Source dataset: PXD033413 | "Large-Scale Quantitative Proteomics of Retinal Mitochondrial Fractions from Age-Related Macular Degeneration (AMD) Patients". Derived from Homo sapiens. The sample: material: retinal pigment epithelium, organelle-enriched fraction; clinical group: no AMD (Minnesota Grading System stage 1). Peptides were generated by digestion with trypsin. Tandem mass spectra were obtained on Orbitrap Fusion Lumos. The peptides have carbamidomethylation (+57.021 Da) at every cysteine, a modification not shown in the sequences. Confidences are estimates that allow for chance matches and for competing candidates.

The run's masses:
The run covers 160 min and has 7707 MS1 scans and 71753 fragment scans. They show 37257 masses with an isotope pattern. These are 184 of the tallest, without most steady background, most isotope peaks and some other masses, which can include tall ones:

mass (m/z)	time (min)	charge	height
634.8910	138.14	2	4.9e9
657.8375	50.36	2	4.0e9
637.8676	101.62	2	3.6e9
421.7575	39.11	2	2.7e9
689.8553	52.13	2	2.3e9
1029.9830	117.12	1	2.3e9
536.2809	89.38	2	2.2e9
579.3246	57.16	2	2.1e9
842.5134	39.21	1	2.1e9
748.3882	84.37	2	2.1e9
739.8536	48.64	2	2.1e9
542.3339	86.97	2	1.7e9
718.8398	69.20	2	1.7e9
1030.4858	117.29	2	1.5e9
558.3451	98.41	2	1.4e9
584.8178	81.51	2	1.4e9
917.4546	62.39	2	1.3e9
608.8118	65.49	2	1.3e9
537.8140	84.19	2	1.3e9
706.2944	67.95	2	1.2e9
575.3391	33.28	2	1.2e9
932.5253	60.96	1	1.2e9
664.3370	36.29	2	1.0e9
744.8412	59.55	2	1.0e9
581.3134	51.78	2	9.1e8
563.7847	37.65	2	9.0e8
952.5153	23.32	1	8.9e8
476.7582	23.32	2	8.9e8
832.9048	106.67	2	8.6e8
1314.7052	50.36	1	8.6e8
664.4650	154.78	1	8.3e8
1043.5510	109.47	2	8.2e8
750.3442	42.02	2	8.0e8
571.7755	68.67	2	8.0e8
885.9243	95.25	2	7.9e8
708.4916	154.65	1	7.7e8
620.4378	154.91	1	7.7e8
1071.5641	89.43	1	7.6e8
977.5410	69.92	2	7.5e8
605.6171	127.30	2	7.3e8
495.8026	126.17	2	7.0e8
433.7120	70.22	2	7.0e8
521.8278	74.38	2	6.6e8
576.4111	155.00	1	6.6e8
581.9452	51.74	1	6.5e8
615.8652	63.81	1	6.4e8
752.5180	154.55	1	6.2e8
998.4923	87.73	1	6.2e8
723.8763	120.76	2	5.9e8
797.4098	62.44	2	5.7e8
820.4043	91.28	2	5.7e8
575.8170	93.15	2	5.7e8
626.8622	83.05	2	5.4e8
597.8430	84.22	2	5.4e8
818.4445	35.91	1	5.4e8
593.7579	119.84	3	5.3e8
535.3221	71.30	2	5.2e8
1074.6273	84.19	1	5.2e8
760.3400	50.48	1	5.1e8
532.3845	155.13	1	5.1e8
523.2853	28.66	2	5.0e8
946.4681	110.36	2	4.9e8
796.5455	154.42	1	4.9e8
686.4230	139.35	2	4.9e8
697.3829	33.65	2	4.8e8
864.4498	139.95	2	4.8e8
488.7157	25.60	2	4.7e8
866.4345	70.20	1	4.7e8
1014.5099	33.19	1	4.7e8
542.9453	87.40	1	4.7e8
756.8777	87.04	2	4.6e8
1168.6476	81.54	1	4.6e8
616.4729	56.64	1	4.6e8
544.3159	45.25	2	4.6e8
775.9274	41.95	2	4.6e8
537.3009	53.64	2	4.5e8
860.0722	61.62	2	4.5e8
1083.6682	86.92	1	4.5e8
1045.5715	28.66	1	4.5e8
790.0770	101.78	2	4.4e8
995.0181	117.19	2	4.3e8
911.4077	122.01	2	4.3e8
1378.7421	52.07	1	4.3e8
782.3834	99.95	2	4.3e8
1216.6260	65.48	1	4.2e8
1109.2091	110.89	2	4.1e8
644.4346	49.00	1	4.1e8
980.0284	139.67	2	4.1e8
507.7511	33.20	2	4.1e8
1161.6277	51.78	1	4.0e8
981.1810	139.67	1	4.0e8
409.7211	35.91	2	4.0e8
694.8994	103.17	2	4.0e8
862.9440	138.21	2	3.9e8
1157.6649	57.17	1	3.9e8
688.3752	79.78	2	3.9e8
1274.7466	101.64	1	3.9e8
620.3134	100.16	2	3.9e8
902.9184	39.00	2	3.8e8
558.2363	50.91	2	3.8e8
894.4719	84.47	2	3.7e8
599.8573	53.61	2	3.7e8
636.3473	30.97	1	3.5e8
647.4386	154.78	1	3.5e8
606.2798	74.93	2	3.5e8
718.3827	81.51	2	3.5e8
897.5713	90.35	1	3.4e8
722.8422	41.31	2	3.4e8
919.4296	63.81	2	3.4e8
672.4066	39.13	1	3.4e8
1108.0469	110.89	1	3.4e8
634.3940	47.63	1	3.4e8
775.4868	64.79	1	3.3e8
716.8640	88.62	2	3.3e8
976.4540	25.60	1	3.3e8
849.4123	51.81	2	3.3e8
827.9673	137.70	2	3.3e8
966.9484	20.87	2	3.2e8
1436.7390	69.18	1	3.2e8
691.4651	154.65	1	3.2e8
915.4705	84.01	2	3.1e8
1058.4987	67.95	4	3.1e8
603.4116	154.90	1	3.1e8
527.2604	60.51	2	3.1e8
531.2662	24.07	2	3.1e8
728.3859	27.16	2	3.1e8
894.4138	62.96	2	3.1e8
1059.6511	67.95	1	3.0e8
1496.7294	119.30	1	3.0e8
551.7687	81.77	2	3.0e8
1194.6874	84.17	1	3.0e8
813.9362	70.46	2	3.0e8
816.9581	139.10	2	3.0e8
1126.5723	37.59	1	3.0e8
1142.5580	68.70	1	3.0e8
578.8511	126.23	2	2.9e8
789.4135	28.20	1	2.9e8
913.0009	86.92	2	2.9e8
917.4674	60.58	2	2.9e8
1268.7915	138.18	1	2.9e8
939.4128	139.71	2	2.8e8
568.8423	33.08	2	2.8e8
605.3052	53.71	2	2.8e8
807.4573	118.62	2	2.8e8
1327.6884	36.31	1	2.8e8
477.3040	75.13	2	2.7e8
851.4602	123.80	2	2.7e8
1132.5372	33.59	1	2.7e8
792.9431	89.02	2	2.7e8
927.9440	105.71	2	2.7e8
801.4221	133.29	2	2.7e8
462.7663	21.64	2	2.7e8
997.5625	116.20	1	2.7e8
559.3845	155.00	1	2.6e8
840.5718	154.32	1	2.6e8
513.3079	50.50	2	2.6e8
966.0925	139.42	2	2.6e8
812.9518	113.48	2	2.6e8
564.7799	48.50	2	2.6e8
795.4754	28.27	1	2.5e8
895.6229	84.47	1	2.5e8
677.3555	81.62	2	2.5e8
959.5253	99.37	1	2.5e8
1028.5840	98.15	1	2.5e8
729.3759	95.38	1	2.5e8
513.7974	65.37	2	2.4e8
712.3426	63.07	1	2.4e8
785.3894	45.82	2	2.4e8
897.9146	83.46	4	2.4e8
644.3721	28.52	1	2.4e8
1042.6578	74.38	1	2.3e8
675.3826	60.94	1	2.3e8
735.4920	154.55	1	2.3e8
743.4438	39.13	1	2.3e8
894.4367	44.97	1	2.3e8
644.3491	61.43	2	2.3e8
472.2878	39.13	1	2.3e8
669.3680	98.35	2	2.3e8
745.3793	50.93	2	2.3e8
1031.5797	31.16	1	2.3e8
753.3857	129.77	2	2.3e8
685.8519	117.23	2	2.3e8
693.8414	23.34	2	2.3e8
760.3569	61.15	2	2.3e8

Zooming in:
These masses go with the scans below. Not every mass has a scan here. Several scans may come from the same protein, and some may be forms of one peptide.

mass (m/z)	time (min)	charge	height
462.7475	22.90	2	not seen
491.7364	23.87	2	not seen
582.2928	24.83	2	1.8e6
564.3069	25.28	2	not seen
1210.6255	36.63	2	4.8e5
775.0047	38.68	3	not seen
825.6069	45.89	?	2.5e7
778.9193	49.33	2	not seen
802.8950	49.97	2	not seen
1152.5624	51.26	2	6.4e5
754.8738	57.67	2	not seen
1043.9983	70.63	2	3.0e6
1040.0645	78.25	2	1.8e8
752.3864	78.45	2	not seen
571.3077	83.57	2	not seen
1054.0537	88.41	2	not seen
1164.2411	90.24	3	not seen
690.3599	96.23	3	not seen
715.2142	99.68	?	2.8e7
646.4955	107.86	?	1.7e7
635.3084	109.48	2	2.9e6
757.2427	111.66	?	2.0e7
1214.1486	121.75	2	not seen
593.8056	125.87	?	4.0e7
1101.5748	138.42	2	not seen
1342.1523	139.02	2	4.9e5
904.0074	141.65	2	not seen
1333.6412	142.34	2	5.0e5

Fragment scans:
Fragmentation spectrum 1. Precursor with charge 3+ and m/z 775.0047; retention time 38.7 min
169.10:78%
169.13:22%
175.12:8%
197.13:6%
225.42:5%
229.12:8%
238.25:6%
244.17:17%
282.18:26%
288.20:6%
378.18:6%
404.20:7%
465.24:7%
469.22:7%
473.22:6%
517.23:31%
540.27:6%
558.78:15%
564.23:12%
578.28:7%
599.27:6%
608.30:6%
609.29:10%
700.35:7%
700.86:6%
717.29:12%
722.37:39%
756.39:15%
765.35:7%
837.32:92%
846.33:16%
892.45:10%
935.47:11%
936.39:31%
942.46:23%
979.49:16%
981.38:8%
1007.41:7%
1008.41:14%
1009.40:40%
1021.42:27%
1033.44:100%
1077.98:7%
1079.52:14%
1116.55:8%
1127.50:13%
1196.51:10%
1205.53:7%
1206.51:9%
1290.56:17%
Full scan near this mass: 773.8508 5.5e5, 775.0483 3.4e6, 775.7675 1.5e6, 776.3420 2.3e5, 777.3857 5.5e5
Proposed peptides:
1. PALPSCKEDEYPVGSECCPK (confidence 90%)
Fragment annotation:
244.17  y2
404.20  y3
564.23  y4
837.32  y7
936.39  y8
1033.44  y9
517.23  y9^2+
1196.51  y10
1021.42  y17^2+
169.10  b2
282.18  b3
1127.50  b10
1290.56  b11
169.13  PV-CO internal
197.13  PV internal
473.22  PSCK internal
717.29  PSCKED internal

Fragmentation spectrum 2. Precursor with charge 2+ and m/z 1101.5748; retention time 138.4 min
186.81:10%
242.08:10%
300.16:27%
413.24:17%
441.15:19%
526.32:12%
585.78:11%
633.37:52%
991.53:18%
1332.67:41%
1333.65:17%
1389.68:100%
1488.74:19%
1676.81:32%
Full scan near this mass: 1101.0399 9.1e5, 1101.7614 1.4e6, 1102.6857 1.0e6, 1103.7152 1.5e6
Proposed peptides:
1. AEVLISTVGPEDCVVPFLTR (confidence 90%)
Fragment annotation:
633.37  y5
991.53  y8
1332.67  y11
1389.68  y12
1488.74  y13
1676.81  y15
300.16  b3
413.24  b4
526.32  b5

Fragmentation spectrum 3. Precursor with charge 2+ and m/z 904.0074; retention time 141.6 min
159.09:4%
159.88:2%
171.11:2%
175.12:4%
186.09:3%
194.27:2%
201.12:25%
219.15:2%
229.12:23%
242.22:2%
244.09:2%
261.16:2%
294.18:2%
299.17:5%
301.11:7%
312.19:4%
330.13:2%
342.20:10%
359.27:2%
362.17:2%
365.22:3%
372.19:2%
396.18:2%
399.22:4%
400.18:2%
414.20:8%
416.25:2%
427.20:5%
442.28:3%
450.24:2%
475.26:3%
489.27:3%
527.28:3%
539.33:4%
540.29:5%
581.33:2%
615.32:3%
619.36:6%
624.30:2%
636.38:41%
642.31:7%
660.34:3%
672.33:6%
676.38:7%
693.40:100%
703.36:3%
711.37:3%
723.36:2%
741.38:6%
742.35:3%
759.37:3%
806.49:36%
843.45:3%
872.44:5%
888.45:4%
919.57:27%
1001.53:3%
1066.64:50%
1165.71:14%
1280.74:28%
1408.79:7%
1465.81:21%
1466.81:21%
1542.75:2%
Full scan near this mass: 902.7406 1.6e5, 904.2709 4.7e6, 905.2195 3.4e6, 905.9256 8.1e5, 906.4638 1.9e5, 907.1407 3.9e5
Proposed peptides:
1. DLLGQDVFLIGPPGPLR (confidence 99%)
Fragment annotation:
175.12  y1
442.28  y4
539.33  y5
636.38  y6
693.40  y7
806.49  y8
919.57  y9
1066.64  y10
1165.71  y11
1280.74  y12
1408.79  y13
1465.81  y14
229.12  b2
342.20  b3
399.22  b4
527.28  b5
642.31  b6
741.38  b7
888.45  b8
1001.53  b9
619.36  y6-NH3
676.38  y7-NH3
624.30  b6-H2O
723.36  b7-H2O
201.12  a2
171.11  LG internal
186.09  GQ internal
244.09  QD internal
261.16  FL internal
299.17  LGQ internal
301.11  GQD internal
362.17  DVF internal
365.22  IGPP internal
400.18  GQDV internal
414.20  LGQD internal
1466.81  y14 13C

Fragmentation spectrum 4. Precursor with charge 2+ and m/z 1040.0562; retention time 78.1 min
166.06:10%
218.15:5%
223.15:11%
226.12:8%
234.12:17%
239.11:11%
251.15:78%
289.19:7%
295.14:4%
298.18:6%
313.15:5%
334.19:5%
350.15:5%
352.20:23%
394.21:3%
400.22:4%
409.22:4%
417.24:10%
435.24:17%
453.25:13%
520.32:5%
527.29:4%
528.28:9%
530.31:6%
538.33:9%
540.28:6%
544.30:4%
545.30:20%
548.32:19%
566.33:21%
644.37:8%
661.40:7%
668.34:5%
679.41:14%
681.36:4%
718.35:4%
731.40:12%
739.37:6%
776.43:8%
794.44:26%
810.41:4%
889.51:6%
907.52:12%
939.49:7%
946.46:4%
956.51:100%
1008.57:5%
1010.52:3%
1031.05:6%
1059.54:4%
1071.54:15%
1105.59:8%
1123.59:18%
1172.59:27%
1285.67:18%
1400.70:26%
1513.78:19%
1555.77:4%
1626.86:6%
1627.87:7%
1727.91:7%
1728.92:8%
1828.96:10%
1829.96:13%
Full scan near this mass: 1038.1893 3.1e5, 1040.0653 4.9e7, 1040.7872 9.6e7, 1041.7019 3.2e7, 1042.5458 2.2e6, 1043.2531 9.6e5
Proposed peptides:
1. LHTTLLDITDPQSVQQAAK (confidence 99%)
Fragment annotation:
218.15  y2
289.19  y3
545.30  y5
644.37  y6
731.40  y7
956.51  y9
1071.54  y10
1172.59  y11
1285.67  y12
1400.70  y13
1513.78  y14
1626.86  y15
1727.91  y16
1828.96  y17
251.15  b2
352.20  b3
453.25  b4
566.33  b5
679.41  b6
794.44  b7
907.52  b8
1008.57  b9
1123.59  b10
400.22  y4-NH3
528.28  y5-NH3
939.49  y9-NH3
334.19  b3-H2O
435.24  b4-H2O
548.32  b5-H2O
661.40  b6-H2O
776.43  b7-H2O
889.51  b8-H2O
1105.59  b10-H2O
223.15  a2
538.33  a5
1031.05  prec-H2O^2+
226.12  PQ internal
239.11  HT internal
295.14  PQS-H2O internal
313.15  PQS internal
540.28  PQSVQ internal
668.34  PQSVQQ internal
1627.87  y15 13C
1728.92  y16 13C
1829.96  y17 13C

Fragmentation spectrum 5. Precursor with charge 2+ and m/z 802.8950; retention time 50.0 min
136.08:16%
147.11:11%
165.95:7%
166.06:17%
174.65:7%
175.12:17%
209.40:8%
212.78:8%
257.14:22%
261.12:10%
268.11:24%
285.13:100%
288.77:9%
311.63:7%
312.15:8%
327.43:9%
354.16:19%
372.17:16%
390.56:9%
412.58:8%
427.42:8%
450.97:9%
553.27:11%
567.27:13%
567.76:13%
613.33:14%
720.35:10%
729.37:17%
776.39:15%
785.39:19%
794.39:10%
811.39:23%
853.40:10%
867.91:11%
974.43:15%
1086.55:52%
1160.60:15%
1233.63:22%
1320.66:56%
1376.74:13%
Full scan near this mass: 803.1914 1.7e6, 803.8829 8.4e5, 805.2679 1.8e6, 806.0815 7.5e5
Proposed peptides:
1. FHSFPNVYHELSK (confidence 99%)
Fragment annotation:
147.11  y1
613.33  y5
776.39  y6
1086.55  y9
1233.63  y10
1320.66  y11
729.37  y12^2+
285.13  b2
372.17  b3
720.35  y12-H2O^2+
354.16  b3-H2O
811.39  b7-H2O
257.14  a2
794.39  prec-NH3^2+
136.08  imm. Y

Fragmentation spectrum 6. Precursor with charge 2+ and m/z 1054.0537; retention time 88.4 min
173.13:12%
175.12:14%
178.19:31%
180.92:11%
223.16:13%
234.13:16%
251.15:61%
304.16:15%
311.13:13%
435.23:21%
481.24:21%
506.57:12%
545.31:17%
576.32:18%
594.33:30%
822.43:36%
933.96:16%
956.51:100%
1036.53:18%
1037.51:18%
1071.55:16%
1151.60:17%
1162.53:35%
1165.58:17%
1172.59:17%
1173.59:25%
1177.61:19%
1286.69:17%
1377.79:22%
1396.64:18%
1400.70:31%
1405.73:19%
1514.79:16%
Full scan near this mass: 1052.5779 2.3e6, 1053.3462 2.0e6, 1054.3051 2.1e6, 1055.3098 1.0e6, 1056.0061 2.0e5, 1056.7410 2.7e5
Proposed peptides:
1. LHT[Formyl]TLLDITDPQSVQQAAK (confidence 45%)
2. LHTT[Formyl]LLDITDPQSVQQAAK (confidence 45%)
Fragment annotation, taking the likeliest candidate:
545.31  y5
956.51  y9
1071.55  y10
1172.59  y11
1400.70  y13
251.15  b2
481.24  b4
594.33  b5
822.43  b7
1151.60  b10
576.32  b5-H2O
223.16  a2

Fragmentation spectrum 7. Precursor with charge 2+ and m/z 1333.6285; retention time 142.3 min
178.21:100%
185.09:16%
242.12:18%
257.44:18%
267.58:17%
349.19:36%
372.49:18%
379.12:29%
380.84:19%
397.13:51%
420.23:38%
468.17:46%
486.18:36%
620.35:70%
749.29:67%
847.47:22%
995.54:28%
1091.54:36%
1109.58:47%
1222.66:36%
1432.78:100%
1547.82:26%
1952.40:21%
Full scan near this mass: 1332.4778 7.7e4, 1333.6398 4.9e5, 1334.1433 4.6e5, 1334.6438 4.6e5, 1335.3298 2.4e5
Proposed peptides:
1. [Gln->pyro-Glu]-QDSTAPSSTSSSDPILDFNISLAMAK (confidence 90%)
Fragment annotation:
349.19  y3
420.23  y4
620.35  y6
847.47  y8
1109.58  y10
1222.66  y11
1432.78  y13
1547.82  y14
486.18  b5
1091.54  y10-H2O
397.13  b4-H2O
468.17  b5-H2O
185.09  PS internal

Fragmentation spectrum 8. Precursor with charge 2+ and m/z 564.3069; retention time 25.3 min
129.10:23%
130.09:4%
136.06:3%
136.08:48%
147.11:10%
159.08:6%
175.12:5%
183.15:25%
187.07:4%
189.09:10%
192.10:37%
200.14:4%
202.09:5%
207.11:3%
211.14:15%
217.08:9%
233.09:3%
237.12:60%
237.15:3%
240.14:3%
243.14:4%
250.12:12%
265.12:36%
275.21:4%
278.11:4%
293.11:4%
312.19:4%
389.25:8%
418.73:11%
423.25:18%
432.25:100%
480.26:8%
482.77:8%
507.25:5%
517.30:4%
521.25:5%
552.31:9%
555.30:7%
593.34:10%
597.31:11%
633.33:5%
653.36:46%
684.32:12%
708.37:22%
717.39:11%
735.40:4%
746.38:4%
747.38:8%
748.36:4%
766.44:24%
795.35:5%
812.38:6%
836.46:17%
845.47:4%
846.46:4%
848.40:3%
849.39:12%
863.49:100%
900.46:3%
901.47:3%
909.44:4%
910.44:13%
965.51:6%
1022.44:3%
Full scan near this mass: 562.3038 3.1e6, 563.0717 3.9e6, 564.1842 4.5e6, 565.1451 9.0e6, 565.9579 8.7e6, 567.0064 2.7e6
Proposed peptides:
1. YTPLTYNKK (confidence 99%)
Fragment annotation:
147.11  y1
275.21  y2
389.25  y3
552.31  y4
653.36  y5
766.44  y6
863.49  y7
432.25  y7^2+
482.77  y8^2+
265.12  b2
129.10  y1-H2O
130.09  y1-NH3
423.25  y7-H2O^2+
237.12  a2
555.30  prec-H2O^2+
183.15  PL-CO internal
211.14  PL internal
243.14  NK internal
250.12  YN-CO internal
278.11  YN internal
312.19  TPL internal
507.25  TYNK internal
717.39  PLTYNK internal
136.08  imm. Y

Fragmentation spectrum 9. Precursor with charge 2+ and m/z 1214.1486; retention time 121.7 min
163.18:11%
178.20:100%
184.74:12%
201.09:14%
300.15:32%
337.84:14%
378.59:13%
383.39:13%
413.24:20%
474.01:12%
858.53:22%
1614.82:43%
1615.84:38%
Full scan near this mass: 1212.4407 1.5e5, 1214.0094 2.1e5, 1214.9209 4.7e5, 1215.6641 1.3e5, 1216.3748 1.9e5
Compared with scan 2, the neutral mass is about 225.15 Da heavier. Shared peaks include scan 2's b3 and b4. Moved by the same mass: scan 2's y5 to 858.53 (y7 here), y12 to 1614.82 (y14 here).
Proposed peptides:
1. AEVLISTVGPEDCVVPFLTRPK (confidence 60%)
2. another sequence or form (confidence 40%)
Fragment annotation:
858.53  y7
1614.82  y14
201.09  b2
300.15  b3
413.24  b4

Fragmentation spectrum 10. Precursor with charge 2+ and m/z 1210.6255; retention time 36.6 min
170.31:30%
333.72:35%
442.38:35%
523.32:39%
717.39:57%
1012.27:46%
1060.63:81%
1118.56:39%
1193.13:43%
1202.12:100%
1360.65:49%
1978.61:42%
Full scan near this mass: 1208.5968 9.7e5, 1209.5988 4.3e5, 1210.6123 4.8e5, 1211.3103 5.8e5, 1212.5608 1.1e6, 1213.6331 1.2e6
Proposed peptides:
1. KGPSGYGFNLHSDKSKPGQFIR (confidence 60%)
2. another sequence or form (confidence 40%)
Fragment annotation:
717.39  y6
1060.63  y9
1360.65  b13
1202.12  prec-NH3^2+

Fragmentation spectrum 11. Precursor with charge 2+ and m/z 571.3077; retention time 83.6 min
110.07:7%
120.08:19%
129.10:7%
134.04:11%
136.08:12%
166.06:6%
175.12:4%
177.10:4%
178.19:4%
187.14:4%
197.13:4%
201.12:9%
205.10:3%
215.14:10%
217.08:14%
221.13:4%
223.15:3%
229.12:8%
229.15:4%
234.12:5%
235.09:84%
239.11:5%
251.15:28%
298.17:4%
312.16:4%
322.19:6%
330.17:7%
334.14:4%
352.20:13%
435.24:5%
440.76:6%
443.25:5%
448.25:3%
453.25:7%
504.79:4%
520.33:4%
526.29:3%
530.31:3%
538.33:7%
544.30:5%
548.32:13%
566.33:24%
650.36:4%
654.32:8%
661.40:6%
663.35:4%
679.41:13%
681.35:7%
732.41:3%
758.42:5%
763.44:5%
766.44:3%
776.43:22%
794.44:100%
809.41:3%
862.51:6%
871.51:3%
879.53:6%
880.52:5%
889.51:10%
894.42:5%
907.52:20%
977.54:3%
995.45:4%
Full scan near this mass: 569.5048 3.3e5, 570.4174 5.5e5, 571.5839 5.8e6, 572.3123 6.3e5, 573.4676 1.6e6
Relative to scan 4, this peptide measures about 937.50 Da lighter. Recurring here: scan 4's b2, b3, b4, b5, b6, b7 and b8. Shifted by that mass: that scan's y10 to 134.04 (y1 here), y11 to 235.09 (y2 here).
Proposed peptides:
1. LHTTLLDITD (confidence 99%)
Fragment annotation:
134.04  y1
235.09  y2
251.15  b2
352.20  b3
453.25  b4
566.33  b5
679.41  b6
794.44  b7
907.52  b8
504.79  b9^2+
217.08  y2-H2O
330.17  y3-H2O
435.24  b4-H2O
548.32  b5-H2O
661.40  b6-H2O
776.43  b7-H2O
889.51  b8-H2O
223.15  a2
538.33  a5
766.44  a7
879.53  a8
187.14  TL-CO internal
197.13  TL-H2O internal
201.12  LD-CO internal
215.14  TL internal
229.12  LD internal
239.11  HT internal
443.25  TLLD internal
110.07  imm. H

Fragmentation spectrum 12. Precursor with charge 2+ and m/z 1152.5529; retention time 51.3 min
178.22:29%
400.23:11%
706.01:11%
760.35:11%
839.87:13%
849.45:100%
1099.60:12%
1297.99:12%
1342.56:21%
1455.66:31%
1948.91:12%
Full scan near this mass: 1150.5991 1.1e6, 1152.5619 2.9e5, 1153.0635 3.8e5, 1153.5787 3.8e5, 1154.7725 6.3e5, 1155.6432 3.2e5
Proposed peptides:
1. SCSVTDAVAEQGHLPPPSAPAGR (confidence 60%)
2. another sequence or form (confidence 40%)
Fragment annotation:
400.23  y4
849.45  y9
1099.60  y11
1342.56  b13
1455.66  b14

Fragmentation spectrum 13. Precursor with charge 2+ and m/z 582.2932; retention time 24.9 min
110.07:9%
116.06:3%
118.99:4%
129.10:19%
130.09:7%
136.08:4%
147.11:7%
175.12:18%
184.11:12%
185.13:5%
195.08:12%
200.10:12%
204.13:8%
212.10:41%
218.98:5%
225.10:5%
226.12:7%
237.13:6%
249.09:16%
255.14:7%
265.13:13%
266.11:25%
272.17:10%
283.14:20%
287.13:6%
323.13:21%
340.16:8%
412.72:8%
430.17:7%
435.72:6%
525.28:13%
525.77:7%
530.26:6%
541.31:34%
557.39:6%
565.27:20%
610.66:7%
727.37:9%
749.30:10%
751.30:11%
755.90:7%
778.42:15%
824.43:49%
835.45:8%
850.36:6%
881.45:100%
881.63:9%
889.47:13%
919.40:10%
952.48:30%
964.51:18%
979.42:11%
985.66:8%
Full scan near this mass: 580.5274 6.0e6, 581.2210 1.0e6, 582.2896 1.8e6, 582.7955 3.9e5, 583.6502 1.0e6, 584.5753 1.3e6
Proposed peptides:
1. NPAGPS[Formyl]APATPR (confidence 85%)
2. another sequence or form (confidence 15%)
Fragment annotation:
175.12  y1
272.17  y2
541.31  y5
727.37  y7
824.43  y8
412.72  y8^2+
881.45  y9
952.48  y10
525.28  y11^2+
212.10  b2
283.14  b3
340.16  b4
195.08  b2-NH3
265.13  b3-H2O
266.11  b3-NH3
323.13  b4-NH3
184.11  a2
255.14  a3
226.12  PAG internal

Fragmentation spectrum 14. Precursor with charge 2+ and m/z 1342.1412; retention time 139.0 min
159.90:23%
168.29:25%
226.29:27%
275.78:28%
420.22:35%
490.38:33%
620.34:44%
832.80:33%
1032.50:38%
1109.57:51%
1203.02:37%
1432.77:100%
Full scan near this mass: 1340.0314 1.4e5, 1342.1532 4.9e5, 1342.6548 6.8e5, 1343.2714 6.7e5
Against scan 7, this peptide measures about 17.03 Da heavier. Recurring here: that scan's y4, y6, y10 and y13.
Proposed peptides:
1. QDSTAPSSTSSSDPILDFNISLAMAK (confidence 60%)
2. another sequence or form (confidence 40%)
Fragment annotation:
420.22  y4
620.34  y6
1109.57  y10
1432.77  y13

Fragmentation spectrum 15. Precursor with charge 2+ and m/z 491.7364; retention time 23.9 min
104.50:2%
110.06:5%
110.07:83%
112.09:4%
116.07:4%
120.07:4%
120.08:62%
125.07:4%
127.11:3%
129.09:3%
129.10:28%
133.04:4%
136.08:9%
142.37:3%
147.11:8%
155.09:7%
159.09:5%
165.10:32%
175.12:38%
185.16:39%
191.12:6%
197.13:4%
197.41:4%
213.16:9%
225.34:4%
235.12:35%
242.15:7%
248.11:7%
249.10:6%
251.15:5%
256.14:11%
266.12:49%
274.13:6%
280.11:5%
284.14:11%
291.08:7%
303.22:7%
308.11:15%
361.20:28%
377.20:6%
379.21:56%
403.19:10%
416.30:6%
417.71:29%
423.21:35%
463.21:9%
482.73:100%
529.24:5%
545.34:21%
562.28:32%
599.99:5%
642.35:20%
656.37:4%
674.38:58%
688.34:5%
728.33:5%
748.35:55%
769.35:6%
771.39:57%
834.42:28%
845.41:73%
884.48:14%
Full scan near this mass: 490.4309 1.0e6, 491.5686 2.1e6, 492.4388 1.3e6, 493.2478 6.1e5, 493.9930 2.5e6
Proposed peptides:
1. HPWVCQR (confidence 98%)
Fragment annotation:
175.12  y1
463.21  y3
562.28  y4
748.35  y5
845.41  y6
423.21  y6^2+
235.12  b2
403.19  b3-H2O
482.73  prec-H2O^2+
110.07  imm. H
112.09  imm. R-NH3
133.04  imm. C(cam)
159.09  imm. W

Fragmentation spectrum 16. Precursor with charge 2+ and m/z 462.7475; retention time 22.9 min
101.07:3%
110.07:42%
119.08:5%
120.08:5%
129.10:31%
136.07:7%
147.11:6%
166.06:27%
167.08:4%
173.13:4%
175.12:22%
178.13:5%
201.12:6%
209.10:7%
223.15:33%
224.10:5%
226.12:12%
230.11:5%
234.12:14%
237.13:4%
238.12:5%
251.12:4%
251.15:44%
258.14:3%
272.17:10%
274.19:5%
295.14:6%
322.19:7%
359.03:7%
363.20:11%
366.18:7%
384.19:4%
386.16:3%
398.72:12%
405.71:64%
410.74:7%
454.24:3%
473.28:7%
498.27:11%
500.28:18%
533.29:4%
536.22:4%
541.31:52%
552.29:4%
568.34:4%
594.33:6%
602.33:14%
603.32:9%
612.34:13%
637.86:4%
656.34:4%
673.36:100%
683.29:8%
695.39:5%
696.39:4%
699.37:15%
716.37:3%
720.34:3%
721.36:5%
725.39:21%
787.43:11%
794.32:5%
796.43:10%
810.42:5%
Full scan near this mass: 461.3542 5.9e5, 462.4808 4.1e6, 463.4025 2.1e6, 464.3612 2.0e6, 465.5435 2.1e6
Against scan 13, this peptide measures about 239.09 Da lighter. Shared peaks include that scan's y1, y2 and y5.
Proposed peptides:
1. AGPSAPATPR (confidence 99%)
Fragment annotation:
175.12  y1
272.17  y2
541.31  y5
612.34  y6
699.37  y7
796.43  y8
398.72  y8^2+
226.12  b3
384.19  b5
594.33  y6-H2O
295.14  b4-H2O
366.18  b5-H2O
101.07  a2
454.24  prec-NH3^2+

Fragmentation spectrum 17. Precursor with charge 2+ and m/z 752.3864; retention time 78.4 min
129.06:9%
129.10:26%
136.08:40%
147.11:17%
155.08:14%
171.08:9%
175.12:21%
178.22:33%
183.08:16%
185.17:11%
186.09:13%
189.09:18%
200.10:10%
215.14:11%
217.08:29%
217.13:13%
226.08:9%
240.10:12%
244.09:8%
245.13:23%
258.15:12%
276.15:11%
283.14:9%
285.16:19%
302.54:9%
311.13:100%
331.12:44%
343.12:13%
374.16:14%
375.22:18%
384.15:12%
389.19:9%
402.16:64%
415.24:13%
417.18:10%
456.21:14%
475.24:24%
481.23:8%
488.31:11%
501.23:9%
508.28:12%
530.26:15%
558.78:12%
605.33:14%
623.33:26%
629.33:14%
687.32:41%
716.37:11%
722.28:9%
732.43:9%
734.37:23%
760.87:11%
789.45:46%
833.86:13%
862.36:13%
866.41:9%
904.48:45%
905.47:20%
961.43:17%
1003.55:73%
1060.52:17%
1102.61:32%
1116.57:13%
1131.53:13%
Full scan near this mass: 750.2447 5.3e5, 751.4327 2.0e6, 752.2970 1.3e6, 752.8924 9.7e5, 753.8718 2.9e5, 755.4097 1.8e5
Proposed peptides:
1. SENAVVDGPFLVEK (confidence 99%)
Fragment annotation:
147.11  y1
276.15  y2
375.22  y3
488.31  y4
732.43  y6
789.45  y7
904.48  y8
1003.55  y9
1102.61  y10
217.08  b2
331.12  b3
402.16  b4
501.23  b5
129.10  y1-H2O
258.15  y2-H2O
384.15  b4-H2O
189.09  a2
374.16  a4
285.16  NAV internal
415.24  GPFL internal
417.18  DGPF internal

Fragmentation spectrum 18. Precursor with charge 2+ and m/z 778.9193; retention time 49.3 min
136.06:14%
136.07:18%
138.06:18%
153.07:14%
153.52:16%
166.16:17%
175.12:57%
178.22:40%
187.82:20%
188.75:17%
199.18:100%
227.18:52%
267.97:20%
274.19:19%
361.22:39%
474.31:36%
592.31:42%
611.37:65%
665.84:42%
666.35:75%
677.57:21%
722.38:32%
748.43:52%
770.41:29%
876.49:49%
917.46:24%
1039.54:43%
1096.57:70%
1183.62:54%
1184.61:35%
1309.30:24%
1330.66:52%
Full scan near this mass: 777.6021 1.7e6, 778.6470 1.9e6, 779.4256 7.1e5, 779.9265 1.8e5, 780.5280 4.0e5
Proposed peptides:
1. LLFSGYQHHLSVR (confidence 99%)
Fragment annotation:
175.12  y1
274.19  y2
361.22  y3
474.31  y4
611.37  y5
748.43  y6
876.49  y7
1039.54  y8
1096.57  y9
1183.62  y10
592.31  y10^2+
1330.66  y11
665.84  y11^2+
722.38  y12^2+
227.18  b2
199.18  a2
770.41  prec-NH3^2+
136.07  imm. Y

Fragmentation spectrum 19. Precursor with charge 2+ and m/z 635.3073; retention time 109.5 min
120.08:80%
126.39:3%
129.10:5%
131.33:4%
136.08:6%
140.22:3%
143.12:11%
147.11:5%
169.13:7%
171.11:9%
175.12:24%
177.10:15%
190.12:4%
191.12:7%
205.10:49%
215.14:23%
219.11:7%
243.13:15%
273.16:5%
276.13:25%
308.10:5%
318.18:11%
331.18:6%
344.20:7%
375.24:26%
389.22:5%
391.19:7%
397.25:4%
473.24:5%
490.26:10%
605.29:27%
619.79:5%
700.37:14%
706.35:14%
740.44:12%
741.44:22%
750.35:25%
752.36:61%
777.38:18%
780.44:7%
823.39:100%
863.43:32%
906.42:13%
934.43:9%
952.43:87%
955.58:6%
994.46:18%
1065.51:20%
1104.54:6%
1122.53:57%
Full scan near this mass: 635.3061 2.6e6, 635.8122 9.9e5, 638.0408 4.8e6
Proposed peptides:
1. FGLEAFS[Formyl]DSLR (confidence 90%)
Fragment annotation:
175.12  y1
375.24  y3
490.26  y4
605.29  y5
752.36  y6
823.39  y7
952.43  y8
1065.51  y9
1122.53  y10
205.10  b2
318.18  b3
473.24  y4-NH3
934.43  y8-H2O
177.10  a2
143.12  GL-CO internal
171.11  GL internal
191.12  AF-CO internal
215.14  LE-CO internal
219.11  AF internal
243.13  LE internal
120.08  imm. F

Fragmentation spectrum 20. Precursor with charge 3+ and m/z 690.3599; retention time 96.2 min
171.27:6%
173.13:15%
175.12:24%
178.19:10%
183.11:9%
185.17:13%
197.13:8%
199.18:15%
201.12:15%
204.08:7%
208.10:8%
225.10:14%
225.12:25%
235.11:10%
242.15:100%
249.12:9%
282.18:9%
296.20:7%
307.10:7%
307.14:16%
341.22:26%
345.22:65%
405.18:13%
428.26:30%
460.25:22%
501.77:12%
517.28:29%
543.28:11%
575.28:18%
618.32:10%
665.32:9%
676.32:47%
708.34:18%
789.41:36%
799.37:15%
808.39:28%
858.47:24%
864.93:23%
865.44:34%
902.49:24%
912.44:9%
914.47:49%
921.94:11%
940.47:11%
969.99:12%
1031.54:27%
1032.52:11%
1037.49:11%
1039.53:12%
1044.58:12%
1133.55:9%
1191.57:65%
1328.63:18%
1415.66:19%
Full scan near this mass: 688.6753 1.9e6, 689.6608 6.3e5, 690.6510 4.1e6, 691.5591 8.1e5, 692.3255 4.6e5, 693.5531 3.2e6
Proposed peptides:
1. LQVLSLSHCELITDDGIR (confidence 99%)
Fragment annotation:
175.12  y1
345.22  y3
460.25  y4
575.28  y5
676.32  y6
789.41  y7
902.49  y8
1031.54  y9
1191.57  y10
1328.63  y11
1415.66  y12
708.34  y12^2+
808.39  y14^2+
864.93  y15^2+
914.47  y16^2+
242.15  b2
341.22  b3
969.99  y17-NH3^2+
225.12  b2-NH3
173.13  LS-CO internal
183.11  LS-H2O internal
201.12  LS internal
225.10  SH internal
865.44  y15^2+ 13C

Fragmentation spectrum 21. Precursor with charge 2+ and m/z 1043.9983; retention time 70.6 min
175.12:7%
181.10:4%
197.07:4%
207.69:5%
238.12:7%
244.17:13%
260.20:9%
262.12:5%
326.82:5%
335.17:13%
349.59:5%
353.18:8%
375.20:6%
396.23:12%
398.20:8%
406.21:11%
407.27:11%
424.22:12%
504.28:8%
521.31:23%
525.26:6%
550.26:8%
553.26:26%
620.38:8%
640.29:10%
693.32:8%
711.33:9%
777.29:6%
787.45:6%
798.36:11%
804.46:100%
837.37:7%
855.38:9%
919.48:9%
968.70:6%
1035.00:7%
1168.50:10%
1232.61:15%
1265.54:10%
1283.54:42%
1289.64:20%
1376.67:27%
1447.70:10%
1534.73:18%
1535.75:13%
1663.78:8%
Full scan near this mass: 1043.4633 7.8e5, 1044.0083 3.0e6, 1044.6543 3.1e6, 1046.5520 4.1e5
Proposed peptides: unassigned

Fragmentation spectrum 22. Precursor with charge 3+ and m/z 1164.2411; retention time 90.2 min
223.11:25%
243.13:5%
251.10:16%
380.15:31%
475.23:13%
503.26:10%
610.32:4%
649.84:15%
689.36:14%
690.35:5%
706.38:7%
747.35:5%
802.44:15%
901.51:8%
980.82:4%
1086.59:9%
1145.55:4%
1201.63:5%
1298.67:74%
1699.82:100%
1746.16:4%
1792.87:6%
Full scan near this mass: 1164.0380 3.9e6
Proposed peptides:
1. IIYEVDDPSLPNDEGITALHNAVCAGHTEIVK (confidence 60%)
2. another sequence or form (confidence 40%)
Fragment annotation:
1298.67  y12
649.84  y12^2+
1145.55  b10

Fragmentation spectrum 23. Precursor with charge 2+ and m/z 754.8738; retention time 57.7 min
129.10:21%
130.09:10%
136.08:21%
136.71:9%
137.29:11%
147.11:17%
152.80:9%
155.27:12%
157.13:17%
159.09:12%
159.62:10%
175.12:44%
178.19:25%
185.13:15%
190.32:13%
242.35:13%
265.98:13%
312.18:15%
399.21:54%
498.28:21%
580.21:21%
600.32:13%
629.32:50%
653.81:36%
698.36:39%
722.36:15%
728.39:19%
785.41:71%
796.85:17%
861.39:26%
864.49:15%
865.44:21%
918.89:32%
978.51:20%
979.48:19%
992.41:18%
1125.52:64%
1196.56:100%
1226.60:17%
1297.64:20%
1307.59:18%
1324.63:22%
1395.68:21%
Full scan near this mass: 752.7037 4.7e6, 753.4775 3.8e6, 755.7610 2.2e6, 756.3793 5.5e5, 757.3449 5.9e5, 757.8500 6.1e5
Proposed peptides:
1. LAQAN[Ammonia-loss]GWGVMVSHR (confidence 70%)
2. another sequence or form (confidence 30%)
Fragment annotation:
175.12  y1
312.18  y2
399.21  y3
498.28  y4
629.32  y5
728.39  y6
785.41  y7
1125.52  y10
1196.56  y11
1324.63  y12
185.13  b2
1307.59  y12-NH3
653.81  y12-H2O^2+
157.13  a2
159.09  imm. W

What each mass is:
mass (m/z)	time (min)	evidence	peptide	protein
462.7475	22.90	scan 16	AGPSAPATPR	SLC6A13
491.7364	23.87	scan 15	HPWVCQR	CAMK2B (or a close relative)
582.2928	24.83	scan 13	NPAGPS[Formyl]APATPR	SLC6A13
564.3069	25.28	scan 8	YTPLTYNKK	SLC6A13
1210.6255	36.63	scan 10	KGPSGYGFNLHSDKSKPGQFIR (uncertain)	NHERF1, if the peptide is right
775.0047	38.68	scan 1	PALPSCKEDEYPVGSECCPK	TNFRSF14
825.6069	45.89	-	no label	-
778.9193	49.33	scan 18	LLFSGYQHHLSVR	CLN6
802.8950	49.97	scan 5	FHSFPNVYHELSK	LYPLAL1
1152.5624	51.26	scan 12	SCSVTDAVAEQGHLPPPSAPAGR (uncertain)	NEDD4L, if the peptide is right
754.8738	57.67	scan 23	LAQAN[Ammonia-loss]GWGVMVSHR (uncertain)	ENO1, if the peptide is right
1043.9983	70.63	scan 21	no label	-
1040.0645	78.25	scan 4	LHTTLLDITDPQSVQQAAK	RDH5
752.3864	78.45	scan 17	SENAVVDGPFLVEK	NHLRC2
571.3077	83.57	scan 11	LHTTLLDITD	RDH5
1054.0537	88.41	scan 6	LHT[Formyl]TLLDITDPQSVQQAAK (site uncertain)	RDH5
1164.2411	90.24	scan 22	IIYEVDDPSLPNDEGITALHNAVCAGHTEIVK (uncertain)	TP53BP2, if the peptide is right
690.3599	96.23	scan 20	LQVLSLSHCELITDDGIR	FBXL20
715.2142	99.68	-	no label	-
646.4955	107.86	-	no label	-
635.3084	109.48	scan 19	FGLEAFS[Formyl]DSLR	RDH5
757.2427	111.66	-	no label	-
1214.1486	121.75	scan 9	AEVLISTVGPEDCVVPFLTRPK (uncertain)	MARS1, if the peptide is right
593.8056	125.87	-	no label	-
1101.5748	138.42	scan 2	AEVLISTVGPEDCVVPFLTR	MARS1
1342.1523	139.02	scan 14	QDSTAPSSTSSSDPILDFNISLAMAK (uncertain)	NHERF1, if the peptide is right
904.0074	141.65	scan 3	DLLGQDVFLIGPPGPLR	VWA8
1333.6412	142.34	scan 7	[Gln->pyro-Glu]-QDSTAPSSTSSSDPILDFNISLAMAK	NHERF1

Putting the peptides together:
- Scans 4, 6, 11 and 19: 3 peptides of Retinol dehydrogenase 5 (RDH5, Q92781). These scans cover residues 76-94 and 180-190 of its 318 residues.
- Scans 8, 13 and 16: 3 peptides of Sodium- and chloride-dependent GABA transporter 2 (SLC6A13, Q9NSD5). These scans cover residues 515-523 and 578-589 of its 602 residues.